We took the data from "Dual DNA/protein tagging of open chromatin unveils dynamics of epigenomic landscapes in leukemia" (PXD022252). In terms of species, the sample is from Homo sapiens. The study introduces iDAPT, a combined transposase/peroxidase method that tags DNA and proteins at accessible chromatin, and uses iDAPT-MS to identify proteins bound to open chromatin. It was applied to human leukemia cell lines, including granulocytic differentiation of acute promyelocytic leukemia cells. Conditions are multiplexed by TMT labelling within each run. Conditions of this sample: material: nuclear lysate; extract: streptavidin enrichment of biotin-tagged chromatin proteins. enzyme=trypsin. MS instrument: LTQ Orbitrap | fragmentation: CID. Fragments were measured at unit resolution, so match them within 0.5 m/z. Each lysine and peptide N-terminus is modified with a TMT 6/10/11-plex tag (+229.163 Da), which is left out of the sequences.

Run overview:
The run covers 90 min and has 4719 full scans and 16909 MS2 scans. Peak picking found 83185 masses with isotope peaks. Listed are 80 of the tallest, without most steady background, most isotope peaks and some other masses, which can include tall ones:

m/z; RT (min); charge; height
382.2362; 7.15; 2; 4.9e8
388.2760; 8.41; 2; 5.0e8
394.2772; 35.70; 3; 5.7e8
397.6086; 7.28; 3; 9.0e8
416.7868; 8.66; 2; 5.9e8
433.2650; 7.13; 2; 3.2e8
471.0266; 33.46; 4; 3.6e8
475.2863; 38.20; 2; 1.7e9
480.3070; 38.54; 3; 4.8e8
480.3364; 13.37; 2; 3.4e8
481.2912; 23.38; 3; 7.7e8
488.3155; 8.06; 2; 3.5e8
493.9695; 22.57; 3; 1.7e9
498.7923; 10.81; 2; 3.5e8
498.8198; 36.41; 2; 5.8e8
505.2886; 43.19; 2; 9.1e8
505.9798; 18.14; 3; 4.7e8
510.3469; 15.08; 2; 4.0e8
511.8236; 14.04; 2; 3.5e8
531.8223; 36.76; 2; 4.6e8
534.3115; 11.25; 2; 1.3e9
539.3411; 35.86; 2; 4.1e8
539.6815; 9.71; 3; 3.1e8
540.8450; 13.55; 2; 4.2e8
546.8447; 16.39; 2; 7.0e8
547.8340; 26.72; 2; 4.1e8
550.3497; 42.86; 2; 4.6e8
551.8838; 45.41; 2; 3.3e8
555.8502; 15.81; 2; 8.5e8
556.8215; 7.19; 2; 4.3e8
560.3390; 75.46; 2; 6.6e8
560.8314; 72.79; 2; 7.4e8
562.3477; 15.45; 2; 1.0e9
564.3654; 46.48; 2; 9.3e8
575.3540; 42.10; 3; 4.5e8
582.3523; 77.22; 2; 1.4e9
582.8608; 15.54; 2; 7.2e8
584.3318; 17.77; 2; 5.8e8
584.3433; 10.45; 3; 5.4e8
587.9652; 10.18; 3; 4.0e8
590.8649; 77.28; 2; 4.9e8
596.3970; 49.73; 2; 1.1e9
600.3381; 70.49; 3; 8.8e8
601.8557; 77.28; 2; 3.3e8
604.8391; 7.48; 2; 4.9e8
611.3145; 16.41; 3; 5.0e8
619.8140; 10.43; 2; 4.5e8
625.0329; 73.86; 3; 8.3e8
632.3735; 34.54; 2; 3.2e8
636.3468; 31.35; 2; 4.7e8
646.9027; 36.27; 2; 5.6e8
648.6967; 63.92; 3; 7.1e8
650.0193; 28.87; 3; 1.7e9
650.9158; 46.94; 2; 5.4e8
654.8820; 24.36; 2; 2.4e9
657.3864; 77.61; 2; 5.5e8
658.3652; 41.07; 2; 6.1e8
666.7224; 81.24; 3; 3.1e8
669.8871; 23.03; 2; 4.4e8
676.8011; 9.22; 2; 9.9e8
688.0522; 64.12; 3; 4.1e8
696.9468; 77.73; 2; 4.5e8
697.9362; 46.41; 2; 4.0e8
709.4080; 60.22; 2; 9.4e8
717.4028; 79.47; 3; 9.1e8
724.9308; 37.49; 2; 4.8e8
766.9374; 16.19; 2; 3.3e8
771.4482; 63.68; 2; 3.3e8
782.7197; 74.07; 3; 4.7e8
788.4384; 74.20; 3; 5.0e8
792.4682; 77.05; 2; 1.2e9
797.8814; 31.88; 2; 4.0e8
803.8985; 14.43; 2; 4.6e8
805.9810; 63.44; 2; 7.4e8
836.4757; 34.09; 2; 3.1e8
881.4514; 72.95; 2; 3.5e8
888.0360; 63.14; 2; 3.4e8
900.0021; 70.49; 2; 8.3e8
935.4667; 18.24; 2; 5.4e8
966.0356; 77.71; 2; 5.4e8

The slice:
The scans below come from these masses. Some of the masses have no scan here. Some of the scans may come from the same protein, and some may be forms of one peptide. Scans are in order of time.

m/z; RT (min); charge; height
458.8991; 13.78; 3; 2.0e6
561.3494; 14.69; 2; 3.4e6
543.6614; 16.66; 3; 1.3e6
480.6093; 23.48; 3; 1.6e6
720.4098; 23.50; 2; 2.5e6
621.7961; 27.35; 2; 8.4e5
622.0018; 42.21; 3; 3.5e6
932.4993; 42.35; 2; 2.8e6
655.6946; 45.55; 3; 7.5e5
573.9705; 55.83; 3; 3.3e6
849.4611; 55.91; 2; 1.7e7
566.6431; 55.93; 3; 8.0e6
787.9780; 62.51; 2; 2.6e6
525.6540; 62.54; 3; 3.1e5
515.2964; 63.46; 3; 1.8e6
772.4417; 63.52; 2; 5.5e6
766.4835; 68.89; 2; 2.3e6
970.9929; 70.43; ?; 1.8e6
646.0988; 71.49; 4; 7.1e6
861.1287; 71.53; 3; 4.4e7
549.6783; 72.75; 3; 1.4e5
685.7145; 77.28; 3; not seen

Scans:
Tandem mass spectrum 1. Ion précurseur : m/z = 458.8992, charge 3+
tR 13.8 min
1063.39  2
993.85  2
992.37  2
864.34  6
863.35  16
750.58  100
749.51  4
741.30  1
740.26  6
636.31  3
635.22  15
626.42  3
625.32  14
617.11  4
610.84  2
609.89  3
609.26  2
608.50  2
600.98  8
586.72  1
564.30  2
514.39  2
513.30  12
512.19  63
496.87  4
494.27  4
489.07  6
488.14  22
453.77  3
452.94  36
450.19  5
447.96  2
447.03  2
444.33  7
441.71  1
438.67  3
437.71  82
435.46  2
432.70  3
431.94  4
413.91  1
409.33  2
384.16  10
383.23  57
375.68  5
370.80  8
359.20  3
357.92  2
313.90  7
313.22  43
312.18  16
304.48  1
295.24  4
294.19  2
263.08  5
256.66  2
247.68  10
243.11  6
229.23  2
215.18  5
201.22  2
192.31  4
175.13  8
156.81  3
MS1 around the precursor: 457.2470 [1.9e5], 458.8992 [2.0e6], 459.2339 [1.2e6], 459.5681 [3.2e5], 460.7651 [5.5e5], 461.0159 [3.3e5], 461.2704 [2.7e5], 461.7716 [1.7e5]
Peptide candidates:
  EEFDLEAHR	0.99
Assigned peaks: b4 750.58, y4 512.19, y3 383.23, y5++ 313.22, precursor-H2O+++ 452.94, b2 488.14, y2 312.18, b5 863.35, b3 635.22, y5 625.32, y4 M+1 513.30, y3 M+1 384.16, y6+++ or y4-H2O++ 247.68, b8++ 600.98, y1 175.13, y6++ 370.80, y7++ 444.33, b2 M+1 489.07, b5 M+1 864.34, y6 740.26, b4++ 375.68, y3++ 192.31, b6++ 496.87, b1 359.20, y5 M+1 626.42, b3 M+1 636.31, y4++ 256.66, b6 992.37, y6 M+1 741.30

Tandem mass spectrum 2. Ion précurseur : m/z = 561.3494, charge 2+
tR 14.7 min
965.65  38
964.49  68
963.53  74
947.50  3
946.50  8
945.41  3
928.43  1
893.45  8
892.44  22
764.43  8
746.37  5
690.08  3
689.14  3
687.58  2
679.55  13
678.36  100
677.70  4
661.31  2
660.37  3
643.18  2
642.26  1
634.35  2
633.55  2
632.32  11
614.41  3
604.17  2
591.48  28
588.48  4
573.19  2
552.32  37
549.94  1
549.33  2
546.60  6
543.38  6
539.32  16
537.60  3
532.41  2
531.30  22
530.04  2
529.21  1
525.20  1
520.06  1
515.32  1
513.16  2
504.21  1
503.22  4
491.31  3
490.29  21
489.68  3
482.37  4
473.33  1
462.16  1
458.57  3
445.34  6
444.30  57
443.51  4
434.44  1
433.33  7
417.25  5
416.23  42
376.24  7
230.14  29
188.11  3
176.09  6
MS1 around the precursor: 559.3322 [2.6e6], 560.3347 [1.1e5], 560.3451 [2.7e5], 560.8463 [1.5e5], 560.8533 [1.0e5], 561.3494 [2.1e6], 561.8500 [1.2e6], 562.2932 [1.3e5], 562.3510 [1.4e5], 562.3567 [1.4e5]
Peptide candidates: not identified

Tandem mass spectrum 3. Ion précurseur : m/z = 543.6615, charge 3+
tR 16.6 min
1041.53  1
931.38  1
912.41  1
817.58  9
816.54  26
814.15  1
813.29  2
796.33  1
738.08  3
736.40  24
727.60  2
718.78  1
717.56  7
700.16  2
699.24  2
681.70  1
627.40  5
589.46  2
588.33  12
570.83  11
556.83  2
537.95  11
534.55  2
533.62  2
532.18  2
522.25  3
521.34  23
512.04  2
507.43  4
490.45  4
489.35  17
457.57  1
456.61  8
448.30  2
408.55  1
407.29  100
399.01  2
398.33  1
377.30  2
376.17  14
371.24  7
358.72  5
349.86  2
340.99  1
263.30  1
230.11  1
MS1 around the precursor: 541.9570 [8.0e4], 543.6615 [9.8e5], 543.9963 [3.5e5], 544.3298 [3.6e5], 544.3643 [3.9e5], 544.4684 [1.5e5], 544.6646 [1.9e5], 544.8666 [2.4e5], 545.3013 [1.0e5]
Peptide candidates:
  RSPQDVEVLK	0.99
Assigned peaks: b5++ 407.29, y5 816.54, b7++ or y7-H2O++ 521.34, y2 489.35, y1 376.17, y3 588.33, b8++ 570.83, precursor-H2O+++ 537.95, y5 M+1 817.58, b6++ 456.61, y4 717.56, b9++ 627.40, y2 M+1 490.45, y3 M+1 589.46, y1 M+1 377.30

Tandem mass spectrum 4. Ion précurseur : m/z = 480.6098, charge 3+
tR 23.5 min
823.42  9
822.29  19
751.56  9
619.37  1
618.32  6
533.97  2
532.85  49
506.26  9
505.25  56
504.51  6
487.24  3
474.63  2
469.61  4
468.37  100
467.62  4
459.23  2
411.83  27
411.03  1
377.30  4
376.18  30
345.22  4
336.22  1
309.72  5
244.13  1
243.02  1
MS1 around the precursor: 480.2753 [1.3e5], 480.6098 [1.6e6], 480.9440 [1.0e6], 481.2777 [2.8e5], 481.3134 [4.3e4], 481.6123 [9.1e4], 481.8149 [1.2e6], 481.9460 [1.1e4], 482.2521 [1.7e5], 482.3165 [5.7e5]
Peptide candidates:
  ASAYEALEK	0.99
Assigned peaks: b7++ 468.37, y2 505.25, b8++ 532.85, y1 376.18, b6++ 411.83, b6 822.29, b6 M+1 823.42, y2 M+1 506.26, y3 618.32, y3++ 309.72, y4++ 345.22, y1 M+1 377.30, y2-H2O 487.24, b3 459.23, y3 M+1 619.37

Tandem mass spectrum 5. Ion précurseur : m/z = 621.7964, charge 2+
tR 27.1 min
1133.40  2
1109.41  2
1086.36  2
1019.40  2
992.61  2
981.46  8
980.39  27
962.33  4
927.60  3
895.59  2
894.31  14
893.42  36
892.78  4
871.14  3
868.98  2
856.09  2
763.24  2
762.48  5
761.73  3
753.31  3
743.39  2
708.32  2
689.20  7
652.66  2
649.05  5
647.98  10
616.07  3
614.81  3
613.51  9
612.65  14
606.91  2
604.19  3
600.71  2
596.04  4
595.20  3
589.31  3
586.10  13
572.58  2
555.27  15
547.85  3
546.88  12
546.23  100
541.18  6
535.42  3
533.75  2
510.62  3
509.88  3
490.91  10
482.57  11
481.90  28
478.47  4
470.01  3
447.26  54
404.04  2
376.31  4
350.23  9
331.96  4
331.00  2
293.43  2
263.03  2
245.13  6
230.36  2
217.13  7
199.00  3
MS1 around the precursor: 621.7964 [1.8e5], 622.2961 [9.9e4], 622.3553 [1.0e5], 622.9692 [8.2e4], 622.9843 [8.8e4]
Peptide candidates:
  AAYLNMSED	0.99
Assigned peaks: b6 893.42, b7 980.39, precursor-H2O++ 612.65, b6 M+1 894.31, y3 350.23, b7 M+1 981.46, y2-H2O 245.13, b5 762.48, b7-H2O 962.33, y5 595.20, b3 535.42, y2 263.03, b8 1109.41, y6 708.32

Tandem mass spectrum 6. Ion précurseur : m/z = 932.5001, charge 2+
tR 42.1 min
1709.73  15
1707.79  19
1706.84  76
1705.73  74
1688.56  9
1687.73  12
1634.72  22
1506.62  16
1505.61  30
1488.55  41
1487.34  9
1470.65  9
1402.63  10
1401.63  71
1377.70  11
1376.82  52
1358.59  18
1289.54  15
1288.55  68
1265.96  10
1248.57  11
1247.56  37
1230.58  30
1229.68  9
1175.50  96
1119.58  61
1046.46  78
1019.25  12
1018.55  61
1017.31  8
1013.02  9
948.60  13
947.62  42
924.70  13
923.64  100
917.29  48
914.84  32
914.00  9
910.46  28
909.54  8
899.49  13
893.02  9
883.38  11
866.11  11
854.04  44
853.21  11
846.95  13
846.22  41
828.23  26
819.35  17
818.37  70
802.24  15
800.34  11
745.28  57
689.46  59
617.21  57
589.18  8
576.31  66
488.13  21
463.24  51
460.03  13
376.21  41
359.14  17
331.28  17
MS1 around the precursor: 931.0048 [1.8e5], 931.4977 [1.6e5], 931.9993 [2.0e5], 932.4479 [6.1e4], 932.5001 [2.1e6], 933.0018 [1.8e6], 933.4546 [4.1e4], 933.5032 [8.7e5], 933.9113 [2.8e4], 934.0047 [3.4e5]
Peptide candidates:
  EEEQTAEEILSK	0.99
Assigned peaks: precursor-H2O++ 923.64, b8 1175.50, b7 1046.46, b10 1401.63, y5 818.37, b9 1288.55, y3 576.31, y8 1119.58, y7 1018.55, y4 689.46, b4 745.28, b3 617.21, y10 1376.82, y2 463.24, b6 917.29, y6 947.62, y1 376.21, b11 1488.55, b5 846.22, y9 1247.56, y11 1505.61, y9-NH3 1230.58, b5-H2O 828.23, b2 488.13, y10-H2O 1358.59, b1 359.14, y5 M+1 819.35, a1 331.28, y11 M+1 1506.62, b9 M+1 1289.54, y6 M+1 948.60, y9 M+1 1248.57, y10 M+1 1377.70, b10 M+1 1402.63, y9-H2O 1229.68, b11-H2O 1470.65, a3 589.18

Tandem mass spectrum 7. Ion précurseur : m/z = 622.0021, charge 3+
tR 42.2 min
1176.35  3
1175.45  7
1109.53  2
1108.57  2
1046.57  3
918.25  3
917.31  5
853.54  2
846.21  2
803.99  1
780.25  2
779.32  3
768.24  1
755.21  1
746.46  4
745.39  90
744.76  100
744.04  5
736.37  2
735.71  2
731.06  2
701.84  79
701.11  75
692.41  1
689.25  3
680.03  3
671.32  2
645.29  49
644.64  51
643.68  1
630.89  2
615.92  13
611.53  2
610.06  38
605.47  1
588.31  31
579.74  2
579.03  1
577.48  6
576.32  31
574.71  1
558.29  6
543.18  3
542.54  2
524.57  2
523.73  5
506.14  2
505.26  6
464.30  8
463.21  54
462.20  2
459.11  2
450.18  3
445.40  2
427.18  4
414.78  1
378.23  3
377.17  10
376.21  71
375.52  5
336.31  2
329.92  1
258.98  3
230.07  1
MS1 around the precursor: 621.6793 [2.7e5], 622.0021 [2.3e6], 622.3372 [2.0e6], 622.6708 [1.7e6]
Same neutral mass as scan 6, at another charge and at about the same time. Shared peaks include scan 6's b5, b6, b7, b8, y1, y2 and y3.
Peptide candidates:
  EEEQTAEEILSK	0.99
Assigned peaks: b11++ 744.76, b10++ 701.84, y1 376.21, y2 463.21, b9++ 644.64, y3 576.32, b8++ 588.31, y1 M+1 377.17, y2 M+1 464.30, b8 1175.45, y3-H2O 558.29, y3 M+1 577.48, b7++ 523.73, b6 917.31, b6-H2O++ 450.18, b6 M+1 918.25, b7 1046.57, b8 M+1 1176.35, y4-H2O 671.32, b6++ 459.11, b5 846.21

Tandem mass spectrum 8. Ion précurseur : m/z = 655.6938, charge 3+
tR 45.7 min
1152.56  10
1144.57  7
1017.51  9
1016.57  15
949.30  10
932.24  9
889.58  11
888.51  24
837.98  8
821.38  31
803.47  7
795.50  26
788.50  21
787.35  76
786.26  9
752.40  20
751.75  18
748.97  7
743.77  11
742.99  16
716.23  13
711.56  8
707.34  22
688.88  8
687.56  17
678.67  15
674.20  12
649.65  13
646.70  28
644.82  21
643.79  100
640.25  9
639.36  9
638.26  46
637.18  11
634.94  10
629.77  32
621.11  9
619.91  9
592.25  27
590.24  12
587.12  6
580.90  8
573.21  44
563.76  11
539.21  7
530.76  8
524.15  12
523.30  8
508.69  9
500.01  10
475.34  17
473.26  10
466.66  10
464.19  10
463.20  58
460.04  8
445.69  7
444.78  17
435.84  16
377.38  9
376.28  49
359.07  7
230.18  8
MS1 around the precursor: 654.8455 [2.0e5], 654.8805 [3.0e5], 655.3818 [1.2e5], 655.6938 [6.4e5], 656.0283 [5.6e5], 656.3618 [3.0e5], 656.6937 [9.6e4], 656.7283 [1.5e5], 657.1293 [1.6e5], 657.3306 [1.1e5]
Peptide candidates:
  MVLTLTQQNDESK	0.99
Assigned peaks: b5 787.35, y2 463.20, y1 376.28, b8++ or b3 573.21, b9++ 629.77, y5 821.38, y3 592.25, b12++ 795.50, b6 888.51, y4 707.34, b5 M+1 788.50, b10++ 687.56, b6++ 444.78, y6++ 475.34, b11-H2O++ 742.99, b6-H2O++ 435.84, b7 1016.57, precursor-H2O+++ 649.65, y8++ 590.24, b8-H2O++ 563.76, b6 M+1 889.58, y2 M+1 464.19, b7-H2O++ 500.01, y6 949.30, b7 M+1 1017.51, y1 M+1 377.38, b7++ 508.69, y8-H2O++ 580.90, y7++ 539.21, b8 1144.57

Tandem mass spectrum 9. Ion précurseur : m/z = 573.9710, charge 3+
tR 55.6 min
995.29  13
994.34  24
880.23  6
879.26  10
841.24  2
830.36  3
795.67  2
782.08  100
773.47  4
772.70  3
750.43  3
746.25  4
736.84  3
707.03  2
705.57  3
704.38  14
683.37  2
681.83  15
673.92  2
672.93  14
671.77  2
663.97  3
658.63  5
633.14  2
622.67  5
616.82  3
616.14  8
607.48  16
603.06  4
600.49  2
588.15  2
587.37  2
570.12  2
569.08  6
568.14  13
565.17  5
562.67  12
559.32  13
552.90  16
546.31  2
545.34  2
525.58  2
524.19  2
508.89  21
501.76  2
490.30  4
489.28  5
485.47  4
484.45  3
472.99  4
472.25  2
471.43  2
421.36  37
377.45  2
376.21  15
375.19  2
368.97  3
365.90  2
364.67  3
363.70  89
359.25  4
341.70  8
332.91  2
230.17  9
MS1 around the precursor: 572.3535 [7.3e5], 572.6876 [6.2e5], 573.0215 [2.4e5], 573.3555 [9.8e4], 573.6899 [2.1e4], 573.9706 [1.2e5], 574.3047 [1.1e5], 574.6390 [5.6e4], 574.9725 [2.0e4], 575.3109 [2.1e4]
Peptide candidates:
  EMIFEDTNLK with a sodium ion in place of a proton (+21.982 Da) (unlocalised)	0.90
Assigned peaks: y5++ 421.36, b6++ 508.89, b8-H2O++ or y8-NH3++ 607.48, y9++ 681.83, y1 376.21, y4 704.38, b9++ 672.93, y7++ or b7++ 559.32, precursor-H2O+++ 568.14, b5 879.26, b5 M+1 880.23, y2 489.28, y4 M+1 705.57, b4 750.43

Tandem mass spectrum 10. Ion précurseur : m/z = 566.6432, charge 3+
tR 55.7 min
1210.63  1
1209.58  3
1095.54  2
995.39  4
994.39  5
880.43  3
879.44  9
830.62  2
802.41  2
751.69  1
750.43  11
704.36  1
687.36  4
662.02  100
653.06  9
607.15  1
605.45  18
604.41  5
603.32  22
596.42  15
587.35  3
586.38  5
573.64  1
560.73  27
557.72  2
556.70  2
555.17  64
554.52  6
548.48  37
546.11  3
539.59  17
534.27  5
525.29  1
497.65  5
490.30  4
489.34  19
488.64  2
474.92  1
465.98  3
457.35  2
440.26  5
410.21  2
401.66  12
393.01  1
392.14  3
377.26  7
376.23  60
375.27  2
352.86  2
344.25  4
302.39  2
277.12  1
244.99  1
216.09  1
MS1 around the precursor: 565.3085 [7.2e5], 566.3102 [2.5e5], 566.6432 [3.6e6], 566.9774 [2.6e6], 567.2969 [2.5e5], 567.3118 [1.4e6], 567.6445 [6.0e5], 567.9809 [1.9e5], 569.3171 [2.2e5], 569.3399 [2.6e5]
Against scan 9, this peptide measures about 21.98 Da lighter. Recurring here: that scan's b4, b5, y1 and y2. Shifted by that mass, divided by the ion's charge: that scan's b6++ to 497.65, b9++ to 662.02.
Peptide candidates:
  EMIFEDTNLK	0.99
Assigned peaks: b9++ 662.02, y1 376.23, y7++ or b7++ 548.48, precursor-H2O+++ 560.73, b3 or y3 603.32, y2 489.34, b8++ 605.45, b8-H2O++ or y8-NH3++ 596.42, y5-NH3++ or y5-H2O++ 401.66, b4 750.43, b9-H2O++ 653.06, b5 879.44, y1 M+1 377.26, b6++ 497.65, b6 994.39, y3-NH3 586.38, b5++ 440.26, y4-NH3 687.36, b6 M+1 995.39, b8 1209.58, b5 M+1 880.43, y4++ 352.86, y5-NH3 802.41, b6-H2O++ 488.64, b8 M+1 1210.63

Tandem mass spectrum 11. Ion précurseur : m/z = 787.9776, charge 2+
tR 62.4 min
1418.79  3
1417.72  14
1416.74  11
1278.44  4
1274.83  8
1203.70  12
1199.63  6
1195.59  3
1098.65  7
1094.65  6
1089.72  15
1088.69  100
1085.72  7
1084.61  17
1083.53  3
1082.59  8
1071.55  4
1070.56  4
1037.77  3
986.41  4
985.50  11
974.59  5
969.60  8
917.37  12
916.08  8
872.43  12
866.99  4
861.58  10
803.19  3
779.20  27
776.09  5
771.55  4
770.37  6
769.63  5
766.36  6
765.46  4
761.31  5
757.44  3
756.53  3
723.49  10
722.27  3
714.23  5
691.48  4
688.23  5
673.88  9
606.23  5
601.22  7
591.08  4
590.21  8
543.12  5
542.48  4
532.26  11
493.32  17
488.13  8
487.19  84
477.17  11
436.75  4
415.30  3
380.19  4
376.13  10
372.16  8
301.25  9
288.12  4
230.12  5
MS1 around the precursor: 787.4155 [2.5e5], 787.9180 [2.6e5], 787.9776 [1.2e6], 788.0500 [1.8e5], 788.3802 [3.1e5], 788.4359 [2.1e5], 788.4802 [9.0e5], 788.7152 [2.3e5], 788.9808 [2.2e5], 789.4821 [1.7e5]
Peptide candidates:
  AAN[Deamidated]NIASLLTK	0.85
  AANN[Deamidated]IASLLTK	0.10
Assigned peaks for the leading candidate: y8 1088.69, b3 487.19, precursor-H2O++ 779.20, y8 M+1 1089.72, y9 1203.70, b7 872.43, b8 985.50, y2 477.17, y1 376.13, y6 861.58, b1 301.25, b3 M+1 488.13, y10 1274.83, b2 372.16, y3 590.21, b9 1098.65, b4 601.22, b10 1199.63, b5 714.23, y7 974.59, b8 M+1 986.41, y8-NH3 1071.55

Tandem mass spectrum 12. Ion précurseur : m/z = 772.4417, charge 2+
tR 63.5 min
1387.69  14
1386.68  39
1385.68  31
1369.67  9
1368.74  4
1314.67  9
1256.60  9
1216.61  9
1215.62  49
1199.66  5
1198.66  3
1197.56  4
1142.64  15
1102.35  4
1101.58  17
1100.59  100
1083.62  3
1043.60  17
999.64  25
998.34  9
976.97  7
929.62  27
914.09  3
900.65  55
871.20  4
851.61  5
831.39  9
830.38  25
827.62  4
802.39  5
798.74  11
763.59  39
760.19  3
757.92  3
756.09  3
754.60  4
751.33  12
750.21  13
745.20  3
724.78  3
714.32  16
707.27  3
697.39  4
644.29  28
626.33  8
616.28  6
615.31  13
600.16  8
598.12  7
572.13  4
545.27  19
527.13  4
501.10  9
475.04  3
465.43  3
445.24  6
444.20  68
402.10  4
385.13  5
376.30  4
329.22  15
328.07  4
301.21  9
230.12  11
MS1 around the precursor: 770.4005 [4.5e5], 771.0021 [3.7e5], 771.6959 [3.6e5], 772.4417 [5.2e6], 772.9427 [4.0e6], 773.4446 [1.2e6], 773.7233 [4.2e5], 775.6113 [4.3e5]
Peptide candidates:
  VDTVWVNVGGLR	0.99
Assigned peaks: y10 1100.59, b2 444.20, y8 900.65, y11 1215.62, precursor-H2O++ 763.59, b4 644.29, b6 929.62, y9 999.64, b5 830.38, b3 545.27, b7 1043.60, y10 M+1 1101.58, y7 714.32, b8 1142.64, b1 329.22, y6 615.31, b11 1369.67, y5 501.10, y11 M+1 1216.61, a1 301.21, b5 M+1 831.39, b10 1256.60, b4-H2O 626.33, b2 M+1 445.24, b9 1199.66, y4-NH3 385.13, a5 802.39, y4 402.10, y7-NH3 697.39, b3-H2O 527.13, y11-H2O 1197.56, y10-NH3 1083.62

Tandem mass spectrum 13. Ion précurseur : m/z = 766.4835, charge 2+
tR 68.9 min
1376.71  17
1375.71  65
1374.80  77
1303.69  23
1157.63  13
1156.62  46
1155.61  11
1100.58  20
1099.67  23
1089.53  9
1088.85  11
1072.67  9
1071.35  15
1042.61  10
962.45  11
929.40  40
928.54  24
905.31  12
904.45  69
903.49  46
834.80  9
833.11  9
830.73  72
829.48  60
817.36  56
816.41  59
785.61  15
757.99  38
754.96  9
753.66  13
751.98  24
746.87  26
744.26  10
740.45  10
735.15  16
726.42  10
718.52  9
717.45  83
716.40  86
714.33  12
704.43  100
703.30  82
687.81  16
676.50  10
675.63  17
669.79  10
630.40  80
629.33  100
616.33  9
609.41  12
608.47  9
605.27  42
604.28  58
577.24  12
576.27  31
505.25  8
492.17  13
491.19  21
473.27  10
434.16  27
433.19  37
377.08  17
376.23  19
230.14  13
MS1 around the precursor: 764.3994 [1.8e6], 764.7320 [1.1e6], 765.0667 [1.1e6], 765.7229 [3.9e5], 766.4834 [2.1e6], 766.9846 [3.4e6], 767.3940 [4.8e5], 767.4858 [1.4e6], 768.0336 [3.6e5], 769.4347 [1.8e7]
Peptide candidates:
  FGGLVLSPVGK	0.99
Assigned peaks: y4 629.33, y5 716.40, b5 703.30, y6 829.48, b6 816.41, b4 604.28, b7 903.49, b10 1156.62, y2 433.19, a4 576.27, b2 434.16, y7 928.54, b9 1099.67, b3 491.19, y1 376.23, b10 M+1 1157.63, y10 1155.61, b3-H2O 473.27

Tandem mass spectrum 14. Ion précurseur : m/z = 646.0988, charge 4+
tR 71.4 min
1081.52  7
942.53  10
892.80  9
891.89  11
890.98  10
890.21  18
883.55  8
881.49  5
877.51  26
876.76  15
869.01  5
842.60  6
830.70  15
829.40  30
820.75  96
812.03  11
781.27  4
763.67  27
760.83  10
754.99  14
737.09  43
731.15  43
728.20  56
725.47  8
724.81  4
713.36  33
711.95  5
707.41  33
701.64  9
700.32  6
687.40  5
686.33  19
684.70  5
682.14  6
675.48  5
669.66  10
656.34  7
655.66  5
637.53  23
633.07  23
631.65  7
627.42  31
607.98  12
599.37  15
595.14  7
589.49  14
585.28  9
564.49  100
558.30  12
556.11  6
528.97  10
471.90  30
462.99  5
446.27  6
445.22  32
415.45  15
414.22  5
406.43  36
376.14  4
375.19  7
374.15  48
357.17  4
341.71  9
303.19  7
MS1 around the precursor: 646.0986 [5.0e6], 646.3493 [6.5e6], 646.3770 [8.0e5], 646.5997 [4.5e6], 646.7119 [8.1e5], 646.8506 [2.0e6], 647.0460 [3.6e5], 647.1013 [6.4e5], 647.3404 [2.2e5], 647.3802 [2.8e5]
Peptide candidates:
  AIGQTELNASNPEEVLQLAAQR	0.99
Assigned peaks: y15++ 820.75, y13++ 728.20, y3 374.15, b12++ 713.36, y4 445.22, y11++ 627.42, b6 829.40, b7++ 471.90, y14++ 763.67, y6 686.33, y16++ 876.76, b4 599.37, y5 558.30, b10++ 607.98, b15++ 891.89, b7 942.53, b8++ 528.97, y3 M+1 375.19, y2 303.19, b5 700.32, b14++ 842.60, y4 M+1 446.27, y8-NH3 881.49, y6 M+1 687.40, b2 414.22, y3-NH3 357.17

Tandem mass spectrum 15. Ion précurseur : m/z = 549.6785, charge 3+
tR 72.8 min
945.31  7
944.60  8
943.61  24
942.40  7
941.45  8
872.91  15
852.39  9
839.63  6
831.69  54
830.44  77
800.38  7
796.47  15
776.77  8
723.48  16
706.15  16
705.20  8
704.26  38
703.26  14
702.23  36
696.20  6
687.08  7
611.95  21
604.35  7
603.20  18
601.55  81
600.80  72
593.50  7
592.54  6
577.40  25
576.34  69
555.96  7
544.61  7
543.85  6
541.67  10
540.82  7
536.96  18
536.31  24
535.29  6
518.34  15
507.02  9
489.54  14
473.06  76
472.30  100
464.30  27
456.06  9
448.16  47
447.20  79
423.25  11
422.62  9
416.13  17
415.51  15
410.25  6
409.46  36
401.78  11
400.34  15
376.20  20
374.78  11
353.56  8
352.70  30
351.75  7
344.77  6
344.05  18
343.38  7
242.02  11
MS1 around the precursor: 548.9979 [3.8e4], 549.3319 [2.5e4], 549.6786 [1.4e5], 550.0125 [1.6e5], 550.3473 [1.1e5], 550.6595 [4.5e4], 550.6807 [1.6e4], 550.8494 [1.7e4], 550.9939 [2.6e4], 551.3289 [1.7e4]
Peptide candidates:
  LFLVQLQEKA	0.99
Assigned peaks: b6++ 472.30, y2 447.20, b5 830.44, b8++ 600.80, y3 576.34, y4 704.26, y5++ 409.46, b4 702.23, y4++ 352.70, y3 M+1 577.40, b7++ 536.31, b6 943.61, b3 603.20, b5++ 416.13, y5-H2O++ 400.34, b4 M+1 703.26, y4 M+1 705.20, b6 M+1 944.60, y6 945.31, b3 M+1 604.35, y5-NH3 800.38, precursor-H2O+++ 543.85

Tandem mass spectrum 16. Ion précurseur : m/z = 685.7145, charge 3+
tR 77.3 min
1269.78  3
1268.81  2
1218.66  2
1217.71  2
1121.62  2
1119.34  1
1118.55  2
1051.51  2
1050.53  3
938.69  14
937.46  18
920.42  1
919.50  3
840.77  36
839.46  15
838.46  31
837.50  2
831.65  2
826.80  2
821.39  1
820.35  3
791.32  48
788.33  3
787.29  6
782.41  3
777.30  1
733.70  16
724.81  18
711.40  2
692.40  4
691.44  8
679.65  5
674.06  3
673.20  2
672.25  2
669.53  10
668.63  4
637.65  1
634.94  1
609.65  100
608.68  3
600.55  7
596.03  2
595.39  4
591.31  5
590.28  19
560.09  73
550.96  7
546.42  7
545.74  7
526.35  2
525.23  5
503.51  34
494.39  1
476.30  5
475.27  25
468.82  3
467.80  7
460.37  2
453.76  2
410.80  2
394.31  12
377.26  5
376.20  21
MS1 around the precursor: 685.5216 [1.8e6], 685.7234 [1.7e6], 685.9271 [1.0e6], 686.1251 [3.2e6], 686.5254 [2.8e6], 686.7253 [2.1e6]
Peptide candidates:
  GTHFN[Deamidated]FAIVFTDVK	0.98
Assigned peaks: b9++ 609.65, b8++ 560.09, b12++ 791.32, b13++ 840.77, b7++ 503.51, y5 838.46, y2 475.27, y1 376.20, y3 590.28, y6 937.46, b11-NH3++ or b11-H2O++ 724.81, b11++ 733.70, y5 M+1 839.46, b5++ 394.31, y4 691.44, b6++ 467.80, b5 787.29, y2 M+1 476.30, precursor-H2O+++ 679.65, b3 525.23, y1 M+1 377.26, y3 M+1 591.31, y7 1050.53, b5 M+1 788.33, y5-H2O 820.35, y6-H2O 919.50, y7 M+1 1051.51, b8 1118.55, y8 1121.62, b3 M+1 526.35, y5-H2O M+1 821.39, y6-H2O M+1 920.42

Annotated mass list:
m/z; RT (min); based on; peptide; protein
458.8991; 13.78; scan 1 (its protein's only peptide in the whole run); EEFDLEAHR; TADA1 (rests on one peptide)
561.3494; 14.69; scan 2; no label; -
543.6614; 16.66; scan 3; RSPQDVEVLK; AKAP9
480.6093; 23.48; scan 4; ASAYEALEK; TOMM34
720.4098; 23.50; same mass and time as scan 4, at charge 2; ASAYEALEK; TOMM34
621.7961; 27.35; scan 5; AAYLNMSED; CHD4
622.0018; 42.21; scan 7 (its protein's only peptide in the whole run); EEEQTAEEILSK; ADD2 (rests on one peptide)
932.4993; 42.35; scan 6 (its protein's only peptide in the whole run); EEEQTAEEILSK; ADD2 (rests on one peptide)
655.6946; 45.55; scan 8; MVLTLTQQNDESK; PCM1
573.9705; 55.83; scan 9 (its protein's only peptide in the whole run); EMIFEDTNLK and a sodium ion in place of a proton (+21.982 Da), position not fixed by the fragments; PTPN1 (rests on one peptide)
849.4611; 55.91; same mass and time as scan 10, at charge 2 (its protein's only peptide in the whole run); EMIFEDTNLK; PTPN1 (rests on one peptide)
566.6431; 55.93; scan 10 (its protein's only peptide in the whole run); EMIFEDTNLK; PTPN1 (rests on one peptide)
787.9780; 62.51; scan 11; AAN[Deamidated]NIASLLTK (site uncertain); THUMPD3
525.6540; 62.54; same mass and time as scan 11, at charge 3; AAN[Deamidated]NIASLLTK (site uncertain); THUMPD3
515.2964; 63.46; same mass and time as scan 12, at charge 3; VDTVWVNVGGLR; THUMPD3
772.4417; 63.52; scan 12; VDTVWVNVGGLR; THUMPD3
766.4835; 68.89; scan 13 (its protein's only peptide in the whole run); FGGLVLSPVGK; TSR3 (rests on one peptide)
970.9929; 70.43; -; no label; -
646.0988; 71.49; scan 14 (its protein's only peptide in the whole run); AIGQTELNASNPEEVLQLAAQR; INTS8 (rests on one peptide)
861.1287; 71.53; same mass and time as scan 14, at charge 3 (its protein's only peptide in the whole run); AIGQTELNASNPEEVLQLAAQR; INTS8 (rests on one peptide)
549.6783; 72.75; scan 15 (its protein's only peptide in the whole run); LFLVQLQEKA; NUDT21 (rests on one peptide)
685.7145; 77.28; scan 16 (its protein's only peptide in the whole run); GTHFN[Deamidated]FAIVFTDVK; SAP18 (rests on one peptide)

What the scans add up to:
- Scans 11 and 12: 2 peptides of tRNA (guanine(6)-N(2))-methyltransferase THUMP3 (THUMPD3, Q9BV44). These scans cover residues 359-369 and 465-476 of its 507 residues.